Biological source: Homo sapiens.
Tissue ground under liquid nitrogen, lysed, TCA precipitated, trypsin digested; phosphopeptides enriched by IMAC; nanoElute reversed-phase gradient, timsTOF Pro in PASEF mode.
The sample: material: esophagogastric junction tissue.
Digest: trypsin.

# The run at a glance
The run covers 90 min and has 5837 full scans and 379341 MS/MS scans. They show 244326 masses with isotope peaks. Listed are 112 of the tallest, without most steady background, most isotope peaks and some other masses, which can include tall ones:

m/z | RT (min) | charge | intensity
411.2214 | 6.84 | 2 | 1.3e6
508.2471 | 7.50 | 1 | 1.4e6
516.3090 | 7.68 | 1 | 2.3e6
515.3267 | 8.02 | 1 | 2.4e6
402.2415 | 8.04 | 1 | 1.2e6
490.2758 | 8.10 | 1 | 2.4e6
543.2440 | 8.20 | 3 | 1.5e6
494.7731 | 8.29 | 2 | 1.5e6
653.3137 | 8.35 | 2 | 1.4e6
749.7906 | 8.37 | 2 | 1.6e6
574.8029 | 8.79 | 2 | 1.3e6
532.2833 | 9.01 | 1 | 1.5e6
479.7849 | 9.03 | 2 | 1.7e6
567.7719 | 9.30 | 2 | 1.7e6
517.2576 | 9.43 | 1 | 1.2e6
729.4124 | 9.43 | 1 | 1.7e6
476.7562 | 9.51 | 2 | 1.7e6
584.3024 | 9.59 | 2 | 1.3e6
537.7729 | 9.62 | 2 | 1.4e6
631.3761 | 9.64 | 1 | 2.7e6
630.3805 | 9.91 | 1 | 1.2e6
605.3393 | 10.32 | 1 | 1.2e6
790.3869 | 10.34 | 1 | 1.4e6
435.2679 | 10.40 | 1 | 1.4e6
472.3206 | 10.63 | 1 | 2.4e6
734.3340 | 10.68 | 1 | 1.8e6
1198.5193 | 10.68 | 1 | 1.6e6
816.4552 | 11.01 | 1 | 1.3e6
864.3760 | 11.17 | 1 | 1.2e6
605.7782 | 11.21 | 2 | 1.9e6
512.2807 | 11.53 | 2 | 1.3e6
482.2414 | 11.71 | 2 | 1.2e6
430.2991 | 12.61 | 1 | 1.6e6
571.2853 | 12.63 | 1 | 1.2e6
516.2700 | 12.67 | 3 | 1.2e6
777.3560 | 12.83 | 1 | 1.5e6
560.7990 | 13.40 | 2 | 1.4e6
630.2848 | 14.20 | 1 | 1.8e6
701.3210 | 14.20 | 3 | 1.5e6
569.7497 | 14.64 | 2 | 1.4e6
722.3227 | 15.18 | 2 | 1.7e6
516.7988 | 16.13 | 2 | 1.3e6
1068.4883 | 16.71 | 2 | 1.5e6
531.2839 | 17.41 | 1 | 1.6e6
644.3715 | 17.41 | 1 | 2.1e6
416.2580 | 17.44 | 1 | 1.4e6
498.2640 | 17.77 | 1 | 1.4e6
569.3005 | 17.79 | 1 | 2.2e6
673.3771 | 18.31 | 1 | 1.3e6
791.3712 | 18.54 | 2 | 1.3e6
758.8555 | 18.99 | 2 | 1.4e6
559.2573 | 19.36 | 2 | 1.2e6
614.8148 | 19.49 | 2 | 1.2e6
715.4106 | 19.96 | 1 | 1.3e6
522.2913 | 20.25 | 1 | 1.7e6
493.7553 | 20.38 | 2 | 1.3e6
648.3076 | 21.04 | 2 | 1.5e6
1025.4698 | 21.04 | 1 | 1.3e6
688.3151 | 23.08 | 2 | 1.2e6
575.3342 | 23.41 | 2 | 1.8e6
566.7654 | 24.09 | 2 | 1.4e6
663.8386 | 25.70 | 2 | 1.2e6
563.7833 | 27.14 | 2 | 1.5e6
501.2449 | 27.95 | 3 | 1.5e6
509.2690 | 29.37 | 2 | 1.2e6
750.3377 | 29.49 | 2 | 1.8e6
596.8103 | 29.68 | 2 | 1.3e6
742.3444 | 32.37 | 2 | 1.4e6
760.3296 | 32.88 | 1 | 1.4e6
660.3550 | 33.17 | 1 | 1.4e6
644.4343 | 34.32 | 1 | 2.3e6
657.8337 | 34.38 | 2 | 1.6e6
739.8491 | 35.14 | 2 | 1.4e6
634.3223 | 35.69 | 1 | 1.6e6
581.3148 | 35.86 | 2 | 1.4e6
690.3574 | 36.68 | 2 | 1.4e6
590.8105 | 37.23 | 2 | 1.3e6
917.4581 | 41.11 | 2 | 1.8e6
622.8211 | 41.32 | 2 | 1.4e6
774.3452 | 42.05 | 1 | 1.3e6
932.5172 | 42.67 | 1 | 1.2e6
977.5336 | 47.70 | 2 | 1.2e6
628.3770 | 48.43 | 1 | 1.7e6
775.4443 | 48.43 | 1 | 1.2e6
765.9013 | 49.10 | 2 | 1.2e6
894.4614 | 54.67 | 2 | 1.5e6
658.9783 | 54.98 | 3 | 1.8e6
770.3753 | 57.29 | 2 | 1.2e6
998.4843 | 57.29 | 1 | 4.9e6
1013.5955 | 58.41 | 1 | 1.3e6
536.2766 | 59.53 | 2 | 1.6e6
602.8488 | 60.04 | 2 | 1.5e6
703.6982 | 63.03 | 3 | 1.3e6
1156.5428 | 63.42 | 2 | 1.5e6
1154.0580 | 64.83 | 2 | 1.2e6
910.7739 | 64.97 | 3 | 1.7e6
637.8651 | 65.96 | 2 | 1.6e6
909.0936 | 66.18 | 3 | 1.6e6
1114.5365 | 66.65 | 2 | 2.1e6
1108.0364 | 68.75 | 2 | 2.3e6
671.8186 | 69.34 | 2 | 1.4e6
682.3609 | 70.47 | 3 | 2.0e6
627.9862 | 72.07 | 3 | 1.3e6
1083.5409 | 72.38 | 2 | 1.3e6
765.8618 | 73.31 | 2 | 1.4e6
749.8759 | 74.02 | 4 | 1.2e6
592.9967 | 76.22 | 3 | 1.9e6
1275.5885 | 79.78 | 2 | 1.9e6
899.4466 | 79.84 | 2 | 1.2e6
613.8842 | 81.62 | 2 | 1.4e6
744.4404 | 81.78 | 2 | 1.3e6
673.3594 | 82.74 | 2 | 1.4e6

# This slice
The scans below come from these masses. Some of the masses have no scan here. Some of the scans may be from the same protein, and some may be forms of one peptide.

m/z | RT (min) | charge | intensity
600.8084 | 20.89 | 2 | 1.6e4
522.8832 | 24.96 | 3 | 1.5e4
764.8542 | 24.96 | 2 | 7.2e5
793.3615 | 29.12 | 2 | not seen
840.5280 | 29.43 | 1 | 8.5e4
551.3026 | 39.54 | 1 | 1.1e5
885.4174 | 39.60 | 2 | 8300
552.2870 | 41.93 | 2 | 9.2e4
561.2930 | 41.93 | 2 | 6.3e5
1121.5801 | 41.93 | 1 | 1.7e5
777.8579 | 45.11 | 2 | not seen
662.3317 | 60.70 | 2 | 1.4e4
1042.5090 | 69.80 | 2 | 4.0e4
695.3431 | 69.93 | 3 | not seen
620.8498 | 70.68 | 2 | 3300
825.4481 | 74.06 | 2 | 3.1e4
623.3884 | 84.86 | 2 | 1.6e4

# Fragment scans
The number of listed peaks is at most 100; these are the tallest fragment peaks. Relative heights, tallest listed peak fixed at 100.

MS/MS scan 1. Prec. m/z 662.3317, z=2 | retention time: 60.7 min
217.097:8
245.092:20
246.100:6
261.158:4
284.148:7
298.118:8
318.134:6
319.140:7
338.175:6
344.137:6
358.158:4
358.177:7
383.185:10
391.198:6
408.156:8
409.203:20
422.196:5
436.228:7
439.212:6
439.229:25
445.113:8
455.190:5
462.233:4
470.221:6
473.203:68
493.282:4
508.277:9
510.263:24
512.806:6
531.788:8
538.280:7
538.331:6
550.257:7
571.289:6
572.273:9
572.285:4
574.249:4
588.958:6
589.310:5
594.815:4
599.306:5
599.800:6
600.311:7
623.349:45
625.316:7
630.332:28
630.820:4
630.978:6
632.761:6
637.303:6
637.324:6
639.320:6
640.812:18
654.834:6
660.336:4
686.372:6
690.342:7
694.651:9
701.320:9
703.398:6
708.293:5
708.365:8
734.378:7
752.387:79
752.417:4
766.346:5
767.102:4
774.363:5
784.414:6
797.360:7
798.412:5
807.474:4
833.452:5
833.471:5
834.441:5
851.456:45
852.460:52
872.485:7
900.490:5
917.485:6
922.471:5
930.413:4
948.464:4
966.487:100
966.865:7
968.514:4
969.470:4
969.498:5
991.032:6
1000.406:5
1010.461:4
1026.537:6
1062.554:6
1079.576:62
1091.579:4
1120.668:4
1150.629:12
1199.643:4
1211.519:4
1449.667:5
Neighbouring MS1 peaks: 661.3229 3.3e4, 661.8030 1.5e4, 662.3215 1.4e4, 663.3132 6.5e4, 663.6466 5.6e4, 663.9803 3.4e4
What it could be:
1. [Delta:H(2)C(2)]-M[Oxidation]ALDVEIATYR, probability 0.85
Source protein: Desmin (DES, P17661)
Identified fragments: a2 at 217.097 | b2 at 245.092 | b3 at 358.177 | b4-CH4SO at 409.203 | y3-NH3 at 422.196 | y3 at 439.229 | b4-H2O at 455.190 | b4 at 473.203 | b5-CH4SO at 508.277 | y4 at 510.263 | b5 at 572.273 | y5 at 623.349 | prec-CH4SO^2 at 630.332 | b6 at 701.320 | y6-H2O at 734.378 | y6 at 752.387 | y7-H2O at 833.452 | y7-NH3 at 834.441 | y7 at 851.456 | y8-H2O at 948.464 | y8 at 966.487 | y9-NH3 at 1062.554 | y9 at 1079.576

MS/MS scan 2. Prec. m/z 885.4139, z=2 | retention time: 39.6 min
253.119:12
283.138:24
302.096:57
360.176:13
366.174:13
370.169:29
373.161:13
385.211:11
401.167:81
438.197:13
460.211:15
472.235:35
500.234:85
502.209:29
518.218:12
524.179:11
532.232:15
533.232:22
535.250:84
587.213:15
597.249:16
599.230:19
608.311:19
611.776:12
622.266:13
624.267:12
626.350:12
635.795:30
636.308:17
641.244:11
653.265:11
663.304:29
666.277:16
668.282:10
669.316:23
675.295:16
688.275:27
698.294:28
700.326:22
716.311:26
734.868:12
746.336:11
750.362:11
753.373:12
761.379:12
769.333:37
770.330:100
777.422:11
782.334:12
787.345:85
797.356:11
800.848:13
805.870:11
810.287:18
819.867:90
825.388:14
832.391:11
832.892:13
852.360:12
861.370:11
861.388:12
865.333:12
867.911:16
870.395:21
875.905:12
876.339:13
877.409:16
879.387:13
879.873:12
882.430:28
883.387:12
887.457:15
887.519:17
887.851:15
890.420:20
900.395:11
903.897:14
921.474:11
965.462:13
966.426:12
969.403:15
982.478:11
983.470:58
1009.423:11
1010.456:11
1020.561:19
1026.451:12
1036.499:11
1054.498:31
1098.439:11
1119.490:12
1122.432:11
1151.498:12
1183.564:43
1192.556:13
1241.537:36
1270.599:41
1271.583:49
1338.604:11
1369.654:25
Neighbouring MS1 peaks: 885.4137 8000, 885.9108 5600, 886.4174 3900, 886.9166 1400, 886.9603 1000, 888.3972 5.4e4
What it could be:
1. DGEVVSEATQQ[Deamidated]QHEVL, probability 0.40
2. DGEVVSEATQ[Deamidated]QQHEVL, probability 0.35
3. DGEVVSEATQQQ[Deamidated]HEVL, probability 0.20
Positional isomers that this scan does not fully resolve.
Source protein: Desmin (DES, P17661)
Identified fragments (first sequence): b3 at 302.096 | int HEV at 366.174 | b4 at 401.167 | b5 at 500.234 | y5-NH3 at 608.311 | y11^2 at 635.795 | b7-H2O at 698.294 | b7 at 716.311 | y13^2 at 734.868 | b8-H2O at 769.333 | b14^2 at 770.330 | b8 at 787.345 | b15^2 at 819.867 | b9-H2O at 870.395 | y7 at 882.430 | y8-H2O at 965.462 | y8 at 983.470 | y9-H2O at 1036.499 | y9 at 1054.498 | y10 at 1183.564 | y11 at 1270.599 | y12 at 1369.654

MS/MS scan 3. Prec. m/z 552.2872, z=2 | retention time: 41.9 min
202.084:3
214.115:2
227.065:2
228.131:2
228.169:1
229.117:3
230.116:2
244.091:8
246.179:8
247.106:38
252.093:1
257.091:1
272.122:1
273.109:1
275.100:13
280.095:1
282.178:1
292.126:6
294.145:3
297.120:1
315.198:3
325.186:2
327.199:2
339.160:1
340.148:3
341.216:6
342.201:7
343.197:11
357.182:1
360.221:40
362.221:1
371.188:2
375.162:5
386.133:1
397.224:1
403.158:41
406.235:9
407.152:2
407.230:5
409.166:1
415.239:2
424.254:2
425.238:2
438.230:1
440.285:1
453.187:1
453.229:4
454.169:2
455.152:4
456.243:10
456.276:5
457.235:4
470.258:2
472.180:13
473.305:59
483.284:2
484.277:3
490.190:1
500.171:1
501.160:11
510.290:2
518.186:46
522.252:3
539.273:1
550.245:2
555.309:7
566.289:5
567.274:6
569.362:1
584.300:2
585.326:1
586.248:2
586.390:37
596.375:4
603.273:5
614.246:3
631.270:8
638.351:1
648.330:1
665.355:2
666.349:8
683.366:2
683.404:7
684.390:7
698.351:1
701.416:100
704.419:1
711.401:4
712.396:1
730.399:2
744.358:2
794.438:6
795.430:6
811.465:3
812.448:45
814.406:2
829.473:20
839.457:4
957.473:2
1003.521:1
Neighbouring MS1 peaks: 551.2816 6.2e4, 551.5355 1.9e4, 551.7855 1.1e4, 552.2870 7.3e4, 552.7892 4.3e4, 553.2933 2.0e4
What it could be:
1. [Glu->pyro-Glu]-EYQDLLNVK, probability 0.75
Source protein: Desmin (DES, P17661) (or a close relative), if the peptide is right
Identified fragments: int NV at 214.115 | int LN at 228.131 | y2-H2O at 228.169 | int DL at 229.117 | int QD at 244.091 | y2 at 246.179 | a2 at 247.106 | b2-H2O at 257.091 | b2 at 275.100 | int YQ at 292.126 | int LNV at 327.199 | int LLN at 341.216 | y6-H2O^2 at 342.201 | y3-NH3 at 343.197 | y3 at 360.221 | a3 at 375.162 | b3-NH3 at 386.133 | b3 at 403.158 | y7-H2O^2 at 406.235 | int YQD at 407.152 | y7^2 at 415.239 | int LLNV at 440.285 | int DLLN at 456.243 | y4-NH3 at 456.276 | int QDLL at 470.258 | y4 at 473.305 | a4 at 490.190 | b4-H2O at 500.171 | b4-NH3 at 501.160 | b4 at 518.186 | y5-NH3 at 569.362 | y5 at 586.390 | a5 at 603.273 | b5-NH3 at 614.246 | b5 at 631.270 | y6-H2O at 683.404 | y6-NH3 at 684.390 | y6 at 701.416 | b6 at 744.358 | y7-H2O at 811.465 | y7-NH3 at 812.448 | y7 at 829.473 | b8 at 957.473

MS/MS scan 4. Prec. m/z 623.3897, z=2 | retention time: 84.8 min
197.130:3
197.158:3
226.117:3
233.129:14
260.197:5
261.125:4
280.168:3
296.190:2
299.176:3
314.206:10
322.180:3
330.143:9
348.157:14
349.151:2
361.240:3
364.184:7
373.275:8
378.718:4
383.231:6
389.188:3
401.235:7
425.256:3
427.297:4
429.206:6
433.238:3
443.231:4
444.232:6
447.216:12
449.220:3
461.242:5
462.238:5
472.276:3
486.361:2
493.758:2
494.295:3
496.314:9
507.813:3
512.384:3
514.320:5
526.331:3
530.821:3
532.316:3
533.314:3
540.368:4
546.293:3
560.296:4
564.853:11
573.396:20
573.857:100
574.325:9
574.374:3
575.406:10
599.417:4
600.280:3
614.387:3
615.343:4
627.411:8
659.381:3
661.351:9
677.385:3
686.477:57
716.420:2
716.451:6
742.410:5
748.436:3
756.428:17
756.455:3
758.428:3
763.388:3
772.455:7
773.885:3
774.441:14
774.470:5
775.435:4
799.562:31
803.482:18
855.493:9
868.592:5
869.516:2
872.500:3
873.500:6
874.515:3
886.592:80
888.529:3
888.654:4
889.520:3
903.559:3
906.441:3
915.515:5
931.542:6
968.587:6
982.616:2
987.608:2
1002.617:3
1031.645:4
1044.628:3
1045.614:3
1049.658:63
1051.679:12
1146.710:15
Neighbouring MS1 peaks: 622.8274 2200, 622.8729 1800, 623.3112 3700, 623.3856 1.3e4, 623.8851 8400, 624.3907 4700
What it could be:
1. VPYSIISLLLK, probability 0.99
Source protein: Tyrosine-protein phosphatase non-receptor type 9 (PTPN9, P43378)
Identified fragments: b2 at 197.130 | y2 at 260.197 | int SII at 314.206 | int YSI at 364.184 | y3 at 373.275 | int SIIS at 401.235 | b4-H2O at 429.206 | b4 at 447.216 | y4 at 486.361 | b5 at 560.296 | y10-H2O^2 at 564.853 | y5 at 573.396 | y10^2 at 573.857 | int PYSII at 574.325 | prec-H2O^2 at 614.387 | int PYSIIS at 661.351 | y6 at 686.477 | b7-H2O at 742.410 | y7 at 799.562 | b8-H2O at 855.493 | y8-H2O at 868.592 | b8 at 873.500 | y8 at 886.592 | b9-H2O at 968.587 | y9-H2O at 1031.645 | y9 at 1049.658 | y10 at 1146.710

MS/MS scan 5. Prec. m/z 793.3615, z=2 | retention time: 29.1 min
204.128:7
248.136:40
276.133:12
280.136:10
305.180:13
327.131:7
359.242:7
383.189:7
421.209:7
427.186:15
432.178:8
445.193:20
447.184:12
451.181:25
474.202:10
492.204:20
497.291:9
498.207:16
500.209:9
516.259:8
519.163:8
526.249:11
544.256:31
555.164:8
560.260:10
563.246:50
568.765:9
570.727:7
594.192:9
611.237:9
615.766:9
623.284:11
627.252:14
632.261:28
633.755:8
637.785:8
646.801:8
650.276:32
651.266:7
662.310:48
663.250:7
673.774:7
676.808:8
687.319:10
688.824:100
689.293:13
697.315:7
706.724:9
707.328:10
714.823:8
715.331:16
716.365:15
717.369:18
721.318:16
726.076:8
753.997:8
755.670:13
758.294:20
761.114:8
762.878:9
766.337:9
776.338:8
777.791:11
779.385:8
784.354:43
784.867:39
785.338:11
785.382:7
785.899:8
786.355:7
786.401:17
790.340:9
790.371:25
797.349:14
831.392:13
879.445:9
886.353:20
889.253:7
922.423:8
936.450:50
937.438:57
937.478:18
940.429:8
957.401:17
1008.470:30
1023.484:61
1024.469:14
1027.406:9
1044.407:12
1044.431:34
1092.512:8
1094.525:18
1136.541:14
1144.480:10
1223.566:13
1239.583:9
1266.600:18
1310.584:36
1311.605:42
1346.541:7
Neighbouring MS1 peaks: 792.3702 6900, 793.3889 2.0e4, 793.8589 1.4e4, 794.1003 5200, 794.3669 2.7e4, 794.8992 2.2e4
What it could be:
1. [Carbamidomethyl]-FASEASGYQDNIAR, probability 0.70
Source protein: Desmin (DES, P17661), if the peptide is right
Identified fragments: a2 at 248.136 | b2 at 276.133 | y3 at 359.242 | b4-H2O at 474.202 | b4 at 492.204 | b5 at 563.246 | b6-H2O at 632.261 | y12-H2O^2 at 646.801 | b6 at 650.276 | b7-H2O at 689.293 | y6 at 716.365 | prec-H2O^2 at 784.354 | prec-NH3^2 at 784.867 | y7 at 879.445 | y8 at 936.450 | y9 at 1023.484 | y10 at 1094.525 | y11 at 1223.566 | y12 at 1310.584

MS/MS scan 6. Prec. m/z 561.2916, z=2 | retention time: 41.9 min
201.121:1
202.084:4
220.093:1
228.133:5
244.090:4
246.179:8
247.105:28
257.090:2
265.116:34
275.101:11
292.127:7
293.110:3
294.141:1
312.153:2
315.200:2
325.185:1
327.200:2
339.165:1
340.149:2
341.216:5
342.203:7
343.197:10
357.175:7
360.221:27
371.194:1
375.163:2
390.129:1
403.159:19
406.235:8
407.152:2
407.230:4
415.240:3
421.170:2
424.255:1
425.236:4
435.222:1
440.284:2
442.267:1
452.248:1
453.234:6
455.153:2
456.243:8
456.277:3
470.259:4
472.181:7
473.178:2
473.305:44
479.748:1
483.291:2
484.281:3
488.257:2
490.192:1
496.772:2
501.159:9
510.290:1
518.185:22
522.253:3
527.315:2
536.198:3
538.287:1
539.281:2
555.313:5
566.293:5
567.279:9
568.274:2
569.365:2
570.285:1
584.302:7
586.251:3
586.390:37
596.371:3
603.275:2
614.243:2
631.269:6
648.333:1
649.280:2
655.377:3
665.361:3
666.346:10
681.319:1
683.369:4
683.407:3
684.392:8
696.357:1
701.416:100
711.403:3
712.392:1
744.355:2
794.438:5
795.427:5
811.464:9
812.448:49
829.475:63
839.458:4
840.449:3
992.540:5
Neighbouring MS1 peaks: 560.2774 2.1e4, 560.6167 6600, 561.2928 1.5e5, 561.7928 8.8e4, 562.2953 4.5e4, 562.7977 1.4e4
What it could be:
1. EYQDLLNVK, probability 0.99
Source protein: Desmin (DES, P17661) (or a close relative)
Identified fragments: int LN at 228.133 | int QD at 244.090 | y2 at 246.179 | a2 at 265.116 | b2-H2O at 275.101 | int YQ at 292.127 | b2 at 293.110 | int LNV at 327.200 | int LLN at 341.216 | y6-H2O^2 at 342.203 | y3-NH3 at 343.197 | int QDL at 357.175 | y3 at 360.221 | b3-H2O at 403.159 | y7-H2O^2 at 406.235 | int YQD at 407.152 | y7^2 at 415.240 | b3 at 421.170 | int LLNV at 440.284 | int DLLN at 456.243 | y4-NH3 at 456.277 | int QDLL at 470.259 | y4 at 473.305 | y8-NH3^2 at 488.257 | y8^2 at 496.772 | b4-H2O at 518.185 | b4 at 536.198 | y5-NH3 at 569.365 | y5 at 586.390 | b5-H2O at 631.269 | b5 at 649.280 | y6-H2O at 683.407 | y6-NH3 at 684.392 | y6 at 701.416 | b6-H2O at 744.355 | y7-H2O at 811.464 | y7-NH3 at 812.448 | y7 at 829.475 | y8 at 992.540

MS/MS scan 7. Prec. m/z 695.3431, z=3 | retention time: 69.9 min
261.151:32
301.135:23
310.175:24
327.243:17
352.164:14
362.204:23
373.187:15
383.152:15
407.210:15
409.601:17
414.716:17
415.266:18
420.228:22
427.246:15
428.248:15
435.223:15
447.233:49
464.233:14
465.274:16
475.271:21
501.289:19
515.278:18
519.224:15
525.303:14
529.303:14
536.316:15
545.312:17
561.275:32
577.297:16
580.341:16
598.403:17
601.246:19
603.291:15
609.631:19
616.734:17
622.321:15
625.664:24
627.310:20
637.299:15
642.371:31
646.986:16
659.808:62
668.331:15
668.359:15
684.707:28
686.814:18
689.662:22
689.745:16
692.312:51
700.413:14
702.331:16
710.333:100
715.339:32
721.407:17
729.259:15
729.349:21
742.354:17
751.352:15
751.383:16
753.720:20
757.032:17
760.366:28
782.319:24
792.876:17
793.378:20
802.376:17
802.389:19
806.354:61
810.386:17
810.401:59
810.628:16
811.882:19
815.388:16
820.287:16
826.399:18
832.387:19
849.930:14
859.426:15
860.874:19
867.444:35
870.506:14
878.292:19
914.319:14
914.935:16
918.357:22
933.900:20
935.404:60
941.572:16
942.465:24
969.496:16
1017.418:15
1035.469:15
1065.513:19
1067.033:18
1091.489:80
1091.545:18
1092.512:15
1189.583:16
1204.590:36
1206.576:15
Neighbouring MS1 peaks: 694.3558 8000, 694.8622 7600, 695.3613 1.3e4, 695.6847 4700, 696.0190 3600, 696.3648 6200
What it could be:
1. FGFLTVTNLGVENMNHYK, probability 0.99
Source protein: Tyrosine-protein phosphatase non-receptor type 9 (PTPN9, P43378)
Identified fragments: y2 at 310.175 | b3 at 352.164 | int FLT at 362.204 | int VTNL at 428.248 | y3 at 447.233 | y4 at 561.275 | y16^3 at 627.310 | y11^2 at 659.808 | prec-NH3^3 at 689.662 | y5 at 692.312 | y12^2 at 710.333 | y13-NH3^2 at 751.352 | y6 at 806.354 | y14^2 at 810.401 | y7-NH3 at 918.357 | y7 at 935.404 | y9 at 1091.489 | y10 at 1204.590

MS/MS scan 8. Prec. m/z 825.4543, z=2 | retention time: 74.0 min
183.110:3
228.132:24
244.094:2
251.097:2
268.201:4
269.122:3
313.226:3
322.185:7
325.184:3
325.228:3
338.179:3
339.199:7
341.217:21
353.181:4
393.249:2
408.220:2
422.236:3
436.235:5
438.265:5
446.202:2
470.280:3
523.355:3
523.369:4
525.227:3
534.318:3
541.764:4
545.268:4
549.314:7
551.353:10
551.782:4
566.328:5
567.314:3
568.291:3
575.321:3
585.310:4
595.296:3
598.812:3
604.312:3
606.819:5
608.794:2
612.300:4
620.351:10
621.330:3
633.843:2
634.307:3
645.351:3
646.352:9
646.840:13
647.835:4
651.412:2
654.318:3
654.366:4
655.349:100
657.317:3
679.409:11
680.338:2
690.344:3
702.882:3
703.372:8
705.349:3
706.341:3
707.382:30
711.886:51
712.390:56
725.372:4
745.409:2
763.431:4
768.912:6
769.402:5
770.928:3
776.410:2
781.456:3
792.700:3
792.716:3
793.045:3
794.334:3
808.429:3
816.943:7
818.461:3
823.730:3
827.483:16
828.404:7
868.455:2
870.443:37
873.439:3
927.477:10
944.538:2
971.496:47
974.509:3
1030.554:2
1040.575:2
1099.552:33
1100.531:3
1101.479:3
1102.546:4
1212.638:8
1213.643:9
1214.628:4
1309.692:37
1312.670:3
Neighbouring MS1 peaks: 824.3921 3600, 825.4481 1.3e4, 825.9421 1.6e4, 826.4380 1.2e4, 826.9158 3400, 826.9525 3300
What it could be:
1. INLPIQTYSALNFR, probability 0.99
Source protein: Desmin (DES, P17661)
Identified fragments: b2 at 228.132 | a3 at 313.226 | y2 at 322.185 | int NLP at 325.184 | int PIQ at 339.199 | b3 at 341.217 | y3 at 436.235 | b4 at 438.265 | a5 at 523.355 | b5-NH3 at 534.318 | y9-NH3^2 at 541.764 | y4 at 549.314 | b5 at 551.353 | y10^2 at 606.819 | y5 at 620.351 | y11-H2O^2 at 646.352 | y11-NH3^2 at 646.840 | a6 at 651.412 | y11^2 at 655.349 | b6 at 679.409 | y6-NH3 at 690.344 | y12-H2O^2 at 702.882 | y12-NH3^2 at 703.372 | y6 at 707.382 | y12^2 at 711.886 | y12^2 isotope at 712.390 | b7-NH3 at 763.431 | y13^2 at 768.912 | prec-NH3^2 at 816.943 | y7 at 870.443 | y8 at 971.496 | b9 at 1030.554 | y9 at 1099.552 | y10 at 1212.638 | y10 isotope at 1213.643 | y11 at 1309.692

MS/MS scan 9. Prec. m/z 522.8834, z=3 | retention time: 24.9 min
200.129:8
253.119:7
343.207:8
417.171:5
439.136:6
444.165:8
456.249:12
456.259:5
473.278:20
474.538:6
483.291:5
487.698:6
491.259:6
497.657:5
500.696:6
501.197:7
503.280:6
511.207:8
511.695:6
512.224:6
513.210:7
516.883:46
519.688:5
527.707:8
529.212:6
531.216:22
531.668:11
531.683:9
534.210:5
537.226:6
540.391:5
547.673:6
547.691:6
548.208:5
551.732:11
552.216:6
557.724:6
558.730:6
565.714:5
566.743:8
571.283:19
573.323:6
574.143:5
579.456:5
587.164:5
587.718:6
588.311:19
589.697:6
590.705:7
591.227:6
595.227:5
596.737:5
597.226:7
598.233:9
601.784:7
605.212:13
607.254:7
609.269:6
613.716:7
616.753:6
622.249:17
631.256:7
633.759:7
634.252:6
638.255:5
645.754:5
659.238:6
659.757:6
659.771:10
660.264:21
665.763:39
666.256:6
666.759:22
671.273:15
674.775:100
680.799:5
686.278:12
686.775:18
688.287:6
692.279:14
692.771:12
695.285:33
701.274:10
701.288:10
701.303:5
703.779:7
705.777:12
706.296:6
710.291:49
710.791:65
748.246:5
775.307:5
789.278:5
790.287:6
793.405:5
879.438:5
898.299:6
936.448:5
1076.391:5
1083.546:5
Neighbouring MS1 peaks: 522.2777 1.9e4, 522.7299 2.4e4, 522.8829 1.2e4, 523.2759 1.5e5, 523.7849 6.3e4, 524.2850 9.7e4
What it could be: none found

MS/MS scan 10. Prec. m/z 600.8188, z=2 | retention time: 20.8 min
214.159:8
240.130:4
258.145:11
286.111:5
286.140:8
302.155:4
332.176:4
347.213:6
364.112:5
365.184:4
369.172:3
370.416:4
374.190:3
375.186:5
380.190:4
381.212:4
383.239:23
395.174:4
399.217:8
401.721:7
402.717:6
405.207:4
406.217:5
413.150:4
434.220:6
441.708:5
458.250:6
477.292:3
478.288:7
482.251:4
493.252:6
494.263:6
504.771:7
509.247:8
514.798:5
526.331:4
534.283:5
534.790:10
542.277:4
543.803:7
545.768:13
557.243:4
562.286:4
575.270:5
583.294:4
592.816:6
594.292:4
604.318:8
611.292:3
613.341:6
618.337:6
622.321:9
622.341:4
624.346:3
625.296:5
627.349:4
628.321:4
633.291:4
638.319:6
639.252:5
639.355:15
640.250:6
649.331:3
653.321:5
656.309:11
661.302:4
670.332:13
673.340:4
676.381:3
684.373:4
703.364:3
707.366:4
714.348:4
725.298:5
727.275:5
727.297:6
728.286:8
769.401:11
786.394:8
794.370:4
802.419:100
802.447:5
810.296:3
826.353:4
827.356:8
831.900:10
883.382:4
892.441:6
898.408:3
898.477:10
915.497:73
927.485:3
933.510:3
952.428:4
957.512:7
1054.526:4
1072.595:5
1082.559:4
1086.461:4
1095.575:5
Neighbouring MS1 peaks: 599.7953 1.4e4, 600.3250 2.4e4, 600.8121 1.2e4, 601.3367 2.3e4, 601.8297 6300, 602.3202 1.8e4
What it could be:
1. DGILYQQHVK, probability 0.99
Source protein: Docking protein 3 (DOK3, Q7L591)
Identified fragments: a3 at 258.145 | b3 at 286.140 | b4-H2O at 381.212 | y3 at 383.239 | b4 at 399.217 | y7^2 at 458.250 | int QQHV at 493.252 | y4-NH3 at 494.263 | y8^2 at 514.798 | y9-NH3^2 at 534.790 | int YQQH at 557.243 | b5 at 562.286 | y5-NH3 at 622.321 | y5 at 639.355 | y6 at 802.419 | y7-NH3 at 898.477 | y7 at 915.497 | b9 at 1054.526

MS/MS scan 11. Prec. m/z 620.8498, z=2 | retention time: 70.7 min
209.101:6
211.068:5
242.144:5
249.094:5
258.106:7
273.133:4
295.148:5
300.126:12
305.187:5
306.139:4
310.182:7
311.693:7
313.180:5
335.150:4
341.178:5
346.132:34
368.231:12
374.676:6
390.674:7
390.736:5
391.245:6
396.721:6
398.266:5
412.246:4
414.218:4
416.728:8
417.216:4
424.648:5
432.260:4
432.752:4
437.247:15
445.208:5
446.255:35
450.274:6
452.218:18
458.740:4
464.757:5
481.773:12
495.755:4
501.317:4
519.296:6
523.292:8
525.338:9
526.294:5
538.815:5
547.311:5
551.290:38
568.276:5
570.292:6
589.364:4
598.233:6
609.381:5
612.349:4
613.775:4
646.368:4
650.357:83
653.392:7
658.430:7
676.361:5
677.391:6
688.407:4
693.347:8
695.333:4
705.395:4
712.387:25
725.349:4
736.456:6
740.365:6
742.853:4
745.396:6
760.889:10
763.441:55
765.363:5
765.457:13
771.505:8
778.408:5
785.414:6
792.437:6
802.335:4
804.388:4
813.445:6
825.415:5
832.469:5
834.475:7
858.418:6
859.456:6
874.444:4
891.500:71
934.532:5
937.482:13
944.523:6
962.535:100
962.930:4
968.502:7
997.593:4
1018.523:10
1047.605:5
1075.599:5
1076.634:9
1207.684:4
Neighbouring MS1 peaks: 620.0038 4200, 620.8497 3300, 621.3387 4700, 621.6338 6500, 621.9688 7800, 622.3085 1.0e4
What it could be:
1. SVQHVVLQALF, probability 0.98
Source protein: Tyrosine-protein phosphatase non-receptor type 9 (PTPN9, P43378)
Identified fragments: b8-H2O^2 at 437.247 | b8^2 at 446.255 | b4 at 452.218 | b9^2 at 481.773 | a5 at 523.292 | b5 at 551.290 | b6 at 650.357 | b7 at 763.441 | b8 at 891.500 | b9-H2O at 944.523 | b9 at 962.535

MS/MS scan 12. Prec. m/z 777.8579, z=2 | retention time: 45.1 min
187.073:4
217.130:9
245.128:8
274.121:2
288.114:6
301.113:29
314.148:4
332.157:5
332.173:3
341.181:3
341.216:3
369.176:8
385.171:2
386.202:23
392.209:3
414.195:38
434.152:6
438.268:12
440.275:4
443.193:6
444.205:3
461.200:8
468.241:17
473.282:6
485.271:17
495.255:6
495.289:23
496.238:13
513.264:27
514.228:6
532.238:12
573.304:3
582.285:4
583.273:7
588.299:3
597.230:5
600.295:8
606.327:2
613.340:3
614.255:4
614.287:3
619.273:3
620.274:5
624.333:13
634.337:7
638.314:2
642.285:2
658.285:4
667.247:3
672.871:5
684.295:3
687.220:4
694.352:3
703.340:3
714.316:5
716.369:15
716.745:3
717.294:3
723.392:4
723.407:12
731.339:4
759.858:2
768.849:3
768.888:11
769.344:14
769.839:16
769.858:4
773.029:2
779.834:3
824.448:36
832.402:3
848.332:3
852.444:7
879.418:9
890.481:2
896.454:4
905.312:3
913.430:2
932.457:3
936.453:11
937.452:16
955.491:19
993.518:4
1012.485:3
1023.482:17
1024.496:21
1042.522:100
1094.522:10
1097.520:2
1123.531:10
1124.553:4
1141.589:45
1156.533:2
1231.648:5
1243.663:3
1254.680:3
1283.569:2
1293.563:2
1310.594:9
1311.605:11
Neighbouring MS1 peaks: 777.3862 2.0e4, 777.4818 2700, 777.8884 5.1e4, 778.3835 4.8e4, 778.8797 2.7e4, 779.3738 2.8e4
What it could be:
1. [Delta:H(2)C(2)]-FASEASGYQDNIAR, probability 0.85
Source protein: Desmin (DES, P17661)
Identified fragments: a2 at 217.130 | b2 at 245.128 | b3-H2O at 314.148 | b3 at 332.157 | b4-H2O at 443.193 | b4 at 461.200 | y4 at 473.282 | b5-H2O at 514.228 | b5 at 532.238 | b6 at 619.273 | b7-H2O at 658.285 | y6 at 716.369 | prec-H2O^2 at 768.849 | prec-NH3^2 at 769.344 | prec-NH3^2 isotope at 769.839 | y7 at 879.418 | y8 at 936.453 | y9 at 1023.482 | y10 at 1094.522 | y12-NH3 at 1293.563 | y12 at 1310.594 | y12 isotope at 1311.605

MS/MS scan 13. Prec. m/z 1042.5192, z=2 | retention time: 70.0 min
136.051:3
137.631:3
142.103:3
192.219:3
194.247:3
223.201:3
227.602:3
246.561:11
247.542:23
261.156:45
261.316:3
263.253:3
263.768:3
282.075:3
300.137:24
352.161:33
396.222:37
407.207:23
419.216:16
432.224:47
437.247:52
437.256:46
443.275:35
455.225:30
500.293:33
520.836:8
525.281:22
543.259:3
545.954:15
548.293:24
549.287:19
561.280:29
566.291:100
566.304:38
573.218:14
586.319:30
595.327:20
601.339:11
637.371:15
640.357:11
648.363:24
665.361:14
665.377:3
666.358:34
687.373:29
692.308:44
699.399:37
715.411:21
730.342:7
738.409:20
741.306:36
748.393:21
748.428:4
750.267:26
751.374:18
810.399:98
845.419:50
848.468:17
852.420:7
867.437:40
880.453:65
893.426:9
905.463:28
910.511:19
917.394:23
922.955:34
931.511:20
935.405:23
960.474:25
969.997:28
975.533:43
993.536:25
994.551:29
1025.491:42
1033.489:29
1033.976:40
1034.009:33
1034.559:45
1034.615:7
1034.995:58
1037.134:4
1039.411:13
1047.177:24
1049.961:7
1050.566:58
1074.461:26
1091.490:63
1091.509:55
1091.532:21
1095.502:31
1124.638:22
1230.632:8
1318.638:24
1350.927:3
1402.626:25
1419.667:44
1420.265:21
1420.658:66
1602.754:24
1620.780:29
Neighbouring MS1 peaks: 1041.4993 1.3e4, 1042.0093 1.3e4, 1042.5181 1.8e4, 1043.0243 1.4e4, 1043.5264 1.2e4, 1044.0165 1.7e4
Same neutral mass as scan 7, at another charge and at about the same time. Shared peaks include that scan's b3, y4, y5, y7, y9 and y14^2.
What it could be:
1. FGFLTVTNLGVENMNHYK, probability 0.99
Source protein: Tyrosine-protein phosphatase non-receptor type 9 (PTPN9, P43378)
Identified fragments: b3 at 352.161 | b5-H2O at 548.293 | y4 at 561.280 | b5 at 566.304 | a6 at 637.371 | b6 at 665.361 | y5 at 692.308 | b7-H2O at 748.393 | y14^2 at 810.399 | b8 at 880.453 | y7-H2O at 917.394 | y7 at 935.405 | b17-H2O^2 at 960.474 | b9-H2O at 975.533 | b9 at 993.536 | prec-NH3^2 at 1034.009 | b10 at 1050.566 | y9-NH3 at 1074.461 | y9 at 1091.490 | y11 at 1318.638 | y12-NH3 at 1402.626 | y12 at 1419.667 | y12 isotope at 1420.658 | y14-NH3 at 1602.754 | b15-NH3 at 1620.780

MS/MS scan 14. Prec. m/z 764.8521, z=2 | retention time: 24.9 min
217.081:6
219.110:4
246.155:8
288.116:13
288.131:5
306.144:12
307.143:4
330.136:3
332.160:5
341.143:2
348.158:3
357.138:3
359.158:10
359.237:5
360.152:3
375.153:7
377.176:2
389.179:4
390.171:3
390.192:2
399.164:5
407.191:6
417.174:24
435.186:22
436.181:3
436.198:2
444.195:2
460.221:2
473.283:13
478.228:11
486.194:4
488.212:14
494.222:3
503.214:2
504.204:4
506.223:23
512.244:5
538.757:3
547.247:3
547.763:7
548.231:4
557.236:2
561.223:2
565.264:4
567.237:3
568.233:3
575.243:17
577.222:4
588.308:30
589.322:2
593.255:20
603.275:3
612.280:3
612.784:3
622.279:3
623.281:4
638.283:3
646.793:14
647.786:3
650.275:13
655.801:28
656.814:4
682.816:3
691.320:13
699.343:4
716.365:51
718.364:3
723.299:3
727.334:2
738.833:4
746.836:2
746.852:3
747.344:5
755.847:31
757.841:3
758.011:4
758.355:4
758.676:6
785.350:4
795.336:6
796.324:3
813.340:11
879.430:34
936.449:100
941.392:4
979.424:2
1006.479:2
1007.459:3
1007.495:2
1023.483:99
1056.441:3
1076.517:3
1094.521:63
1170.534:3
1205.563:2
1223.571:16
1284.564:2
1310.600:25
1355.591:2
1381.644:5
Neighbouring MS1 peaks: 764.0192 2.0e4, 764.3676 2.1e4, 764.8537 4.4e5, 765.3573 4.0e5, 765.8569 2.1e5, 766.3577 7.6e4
Against scan 12, the neutral mass is about 26.01 Da lighter. The peaks in common include scan 12's y4, y6, y7, y8, y9, y10 and y12. Moved by the same mass: scan 12's b2 to 219.110, b3 to 306.144, b4 to 435.186, b5 to 506.223, b6 to 593.255.
What it could be:
1. FASEASGYQDNIAR, probability 0.99
Source protein: Desmin (DES, P17661)
Identified fragments: int SE at 217.081 | b2 at 219.110 | y2 at 246.155 | int ASE at 288.116 | b3-H2O at 288.131 | b3 at 306.144 | int ASEA at 359.158 | y3 at 359.237 | int SEAS at 375.153 | a4 at 407.191 | b4-H2O at 417.174 | b4 at 435.186 | int SGYQ at 436.181 | y8-NH3^2 at 460.221 | y4 at 473.283 | a5 at 478.228 | b5-H2O at 488.212 | b5 at 506.223 | y9^2 at 512.244 | y10-H2O^2 at 538.757 | y10^2 at 547.763 | a6 at 565.264 | b6-H2O at 575.243 | y5 at 588.308 | b6 at 593.255 | y11-H2O^2 at 603.275 | y11^2 at 612.280 | y11^2 isotope at 612.784 | a7 at 622.279 | y12-H2O^2 at 646.793 | b7 at 650.275 | y12^2 at 655.801 | y13^2 at 691.320 | y6-NH3 at 699.343 | y6 at 716.365 | prec-H2O^2 at 755.847 | a8 at 785.350 | b8-H2O at 795.336 | b8 at 813.340 | y7 at 879.430 | y8 at 936.449 | b9 at 941.392 | y9 at 1023.483 | y10-H2O at 1076.517 | y10 at 1094.521 | y11-H2O at 1205.563 | y11 at 1223.571 | y12 at 1310.600 | y13 at 1381.644

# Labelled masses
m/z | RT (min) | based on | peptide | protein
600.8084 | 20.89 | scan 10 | DGILYQQHVK | DOK3
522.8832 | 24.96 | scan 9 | unknown | -
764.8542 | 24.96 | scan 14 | FASEASGYQDNIAR | DES
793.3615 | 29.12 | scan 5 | [Carbamidomethyl]-FASEASGYQDNIAR (uncertain) | DES, if the peptide is right
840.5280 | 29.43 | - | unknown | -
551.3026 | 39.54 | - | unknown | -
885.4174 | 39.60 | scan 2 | DGEVVSEATQQ[Deamidated]QHEVL (site uncertain) | DES
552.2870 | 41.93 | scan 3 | [Glu->pyro-Glu]-EYQDLLNVK (uncertain) | DES (or a close relative), if the peptide is right
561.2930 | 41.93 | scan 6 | EYQDLLNVK | DES (or a close relative)
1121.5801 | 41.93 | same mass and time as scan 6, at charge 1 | EYQDLLNVK | DES (or a close relative)
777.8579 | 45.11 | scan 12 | [Delta:H(2)C(2)]-FASEASGYQDNIAR | DES
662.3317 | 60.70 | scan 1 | [Delta:H(2)C(2)]-M[Oxidation]ALDVEIATYR | DES
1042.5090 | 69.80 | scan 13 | FGFLTVTNLGVENMNHYK | PTPN9
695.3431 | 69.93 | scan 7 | FGFLTVTNLGVENMNHYK | PTPN9
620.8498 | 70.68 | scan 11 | SVQHVVLQALF | PTPN9
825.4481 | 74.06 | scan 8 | INLPIQTYSALNFR | DES
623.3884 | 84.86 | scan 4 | VPYSIISLLLK | PTPN9

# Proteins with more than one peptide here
- Scans 1, 2, 6, 8, 12 and 14: 5 peptides of Desmin (DES, P17661). These scans cover residues 356-369, 387-406, 416-429 and 455-470 of its 470 residues. 1 of the peptides could also come from a close relative. Scans 3 and 5 may belong here too.
- Scans 4, 7, 11 and 13: 3 peptides of Tyrosine-protein phosphatase non-receptor type 9 (PTPN9, P43378). These scans cover residues 122-132, 197-207 and 426-443 of its 593 residues.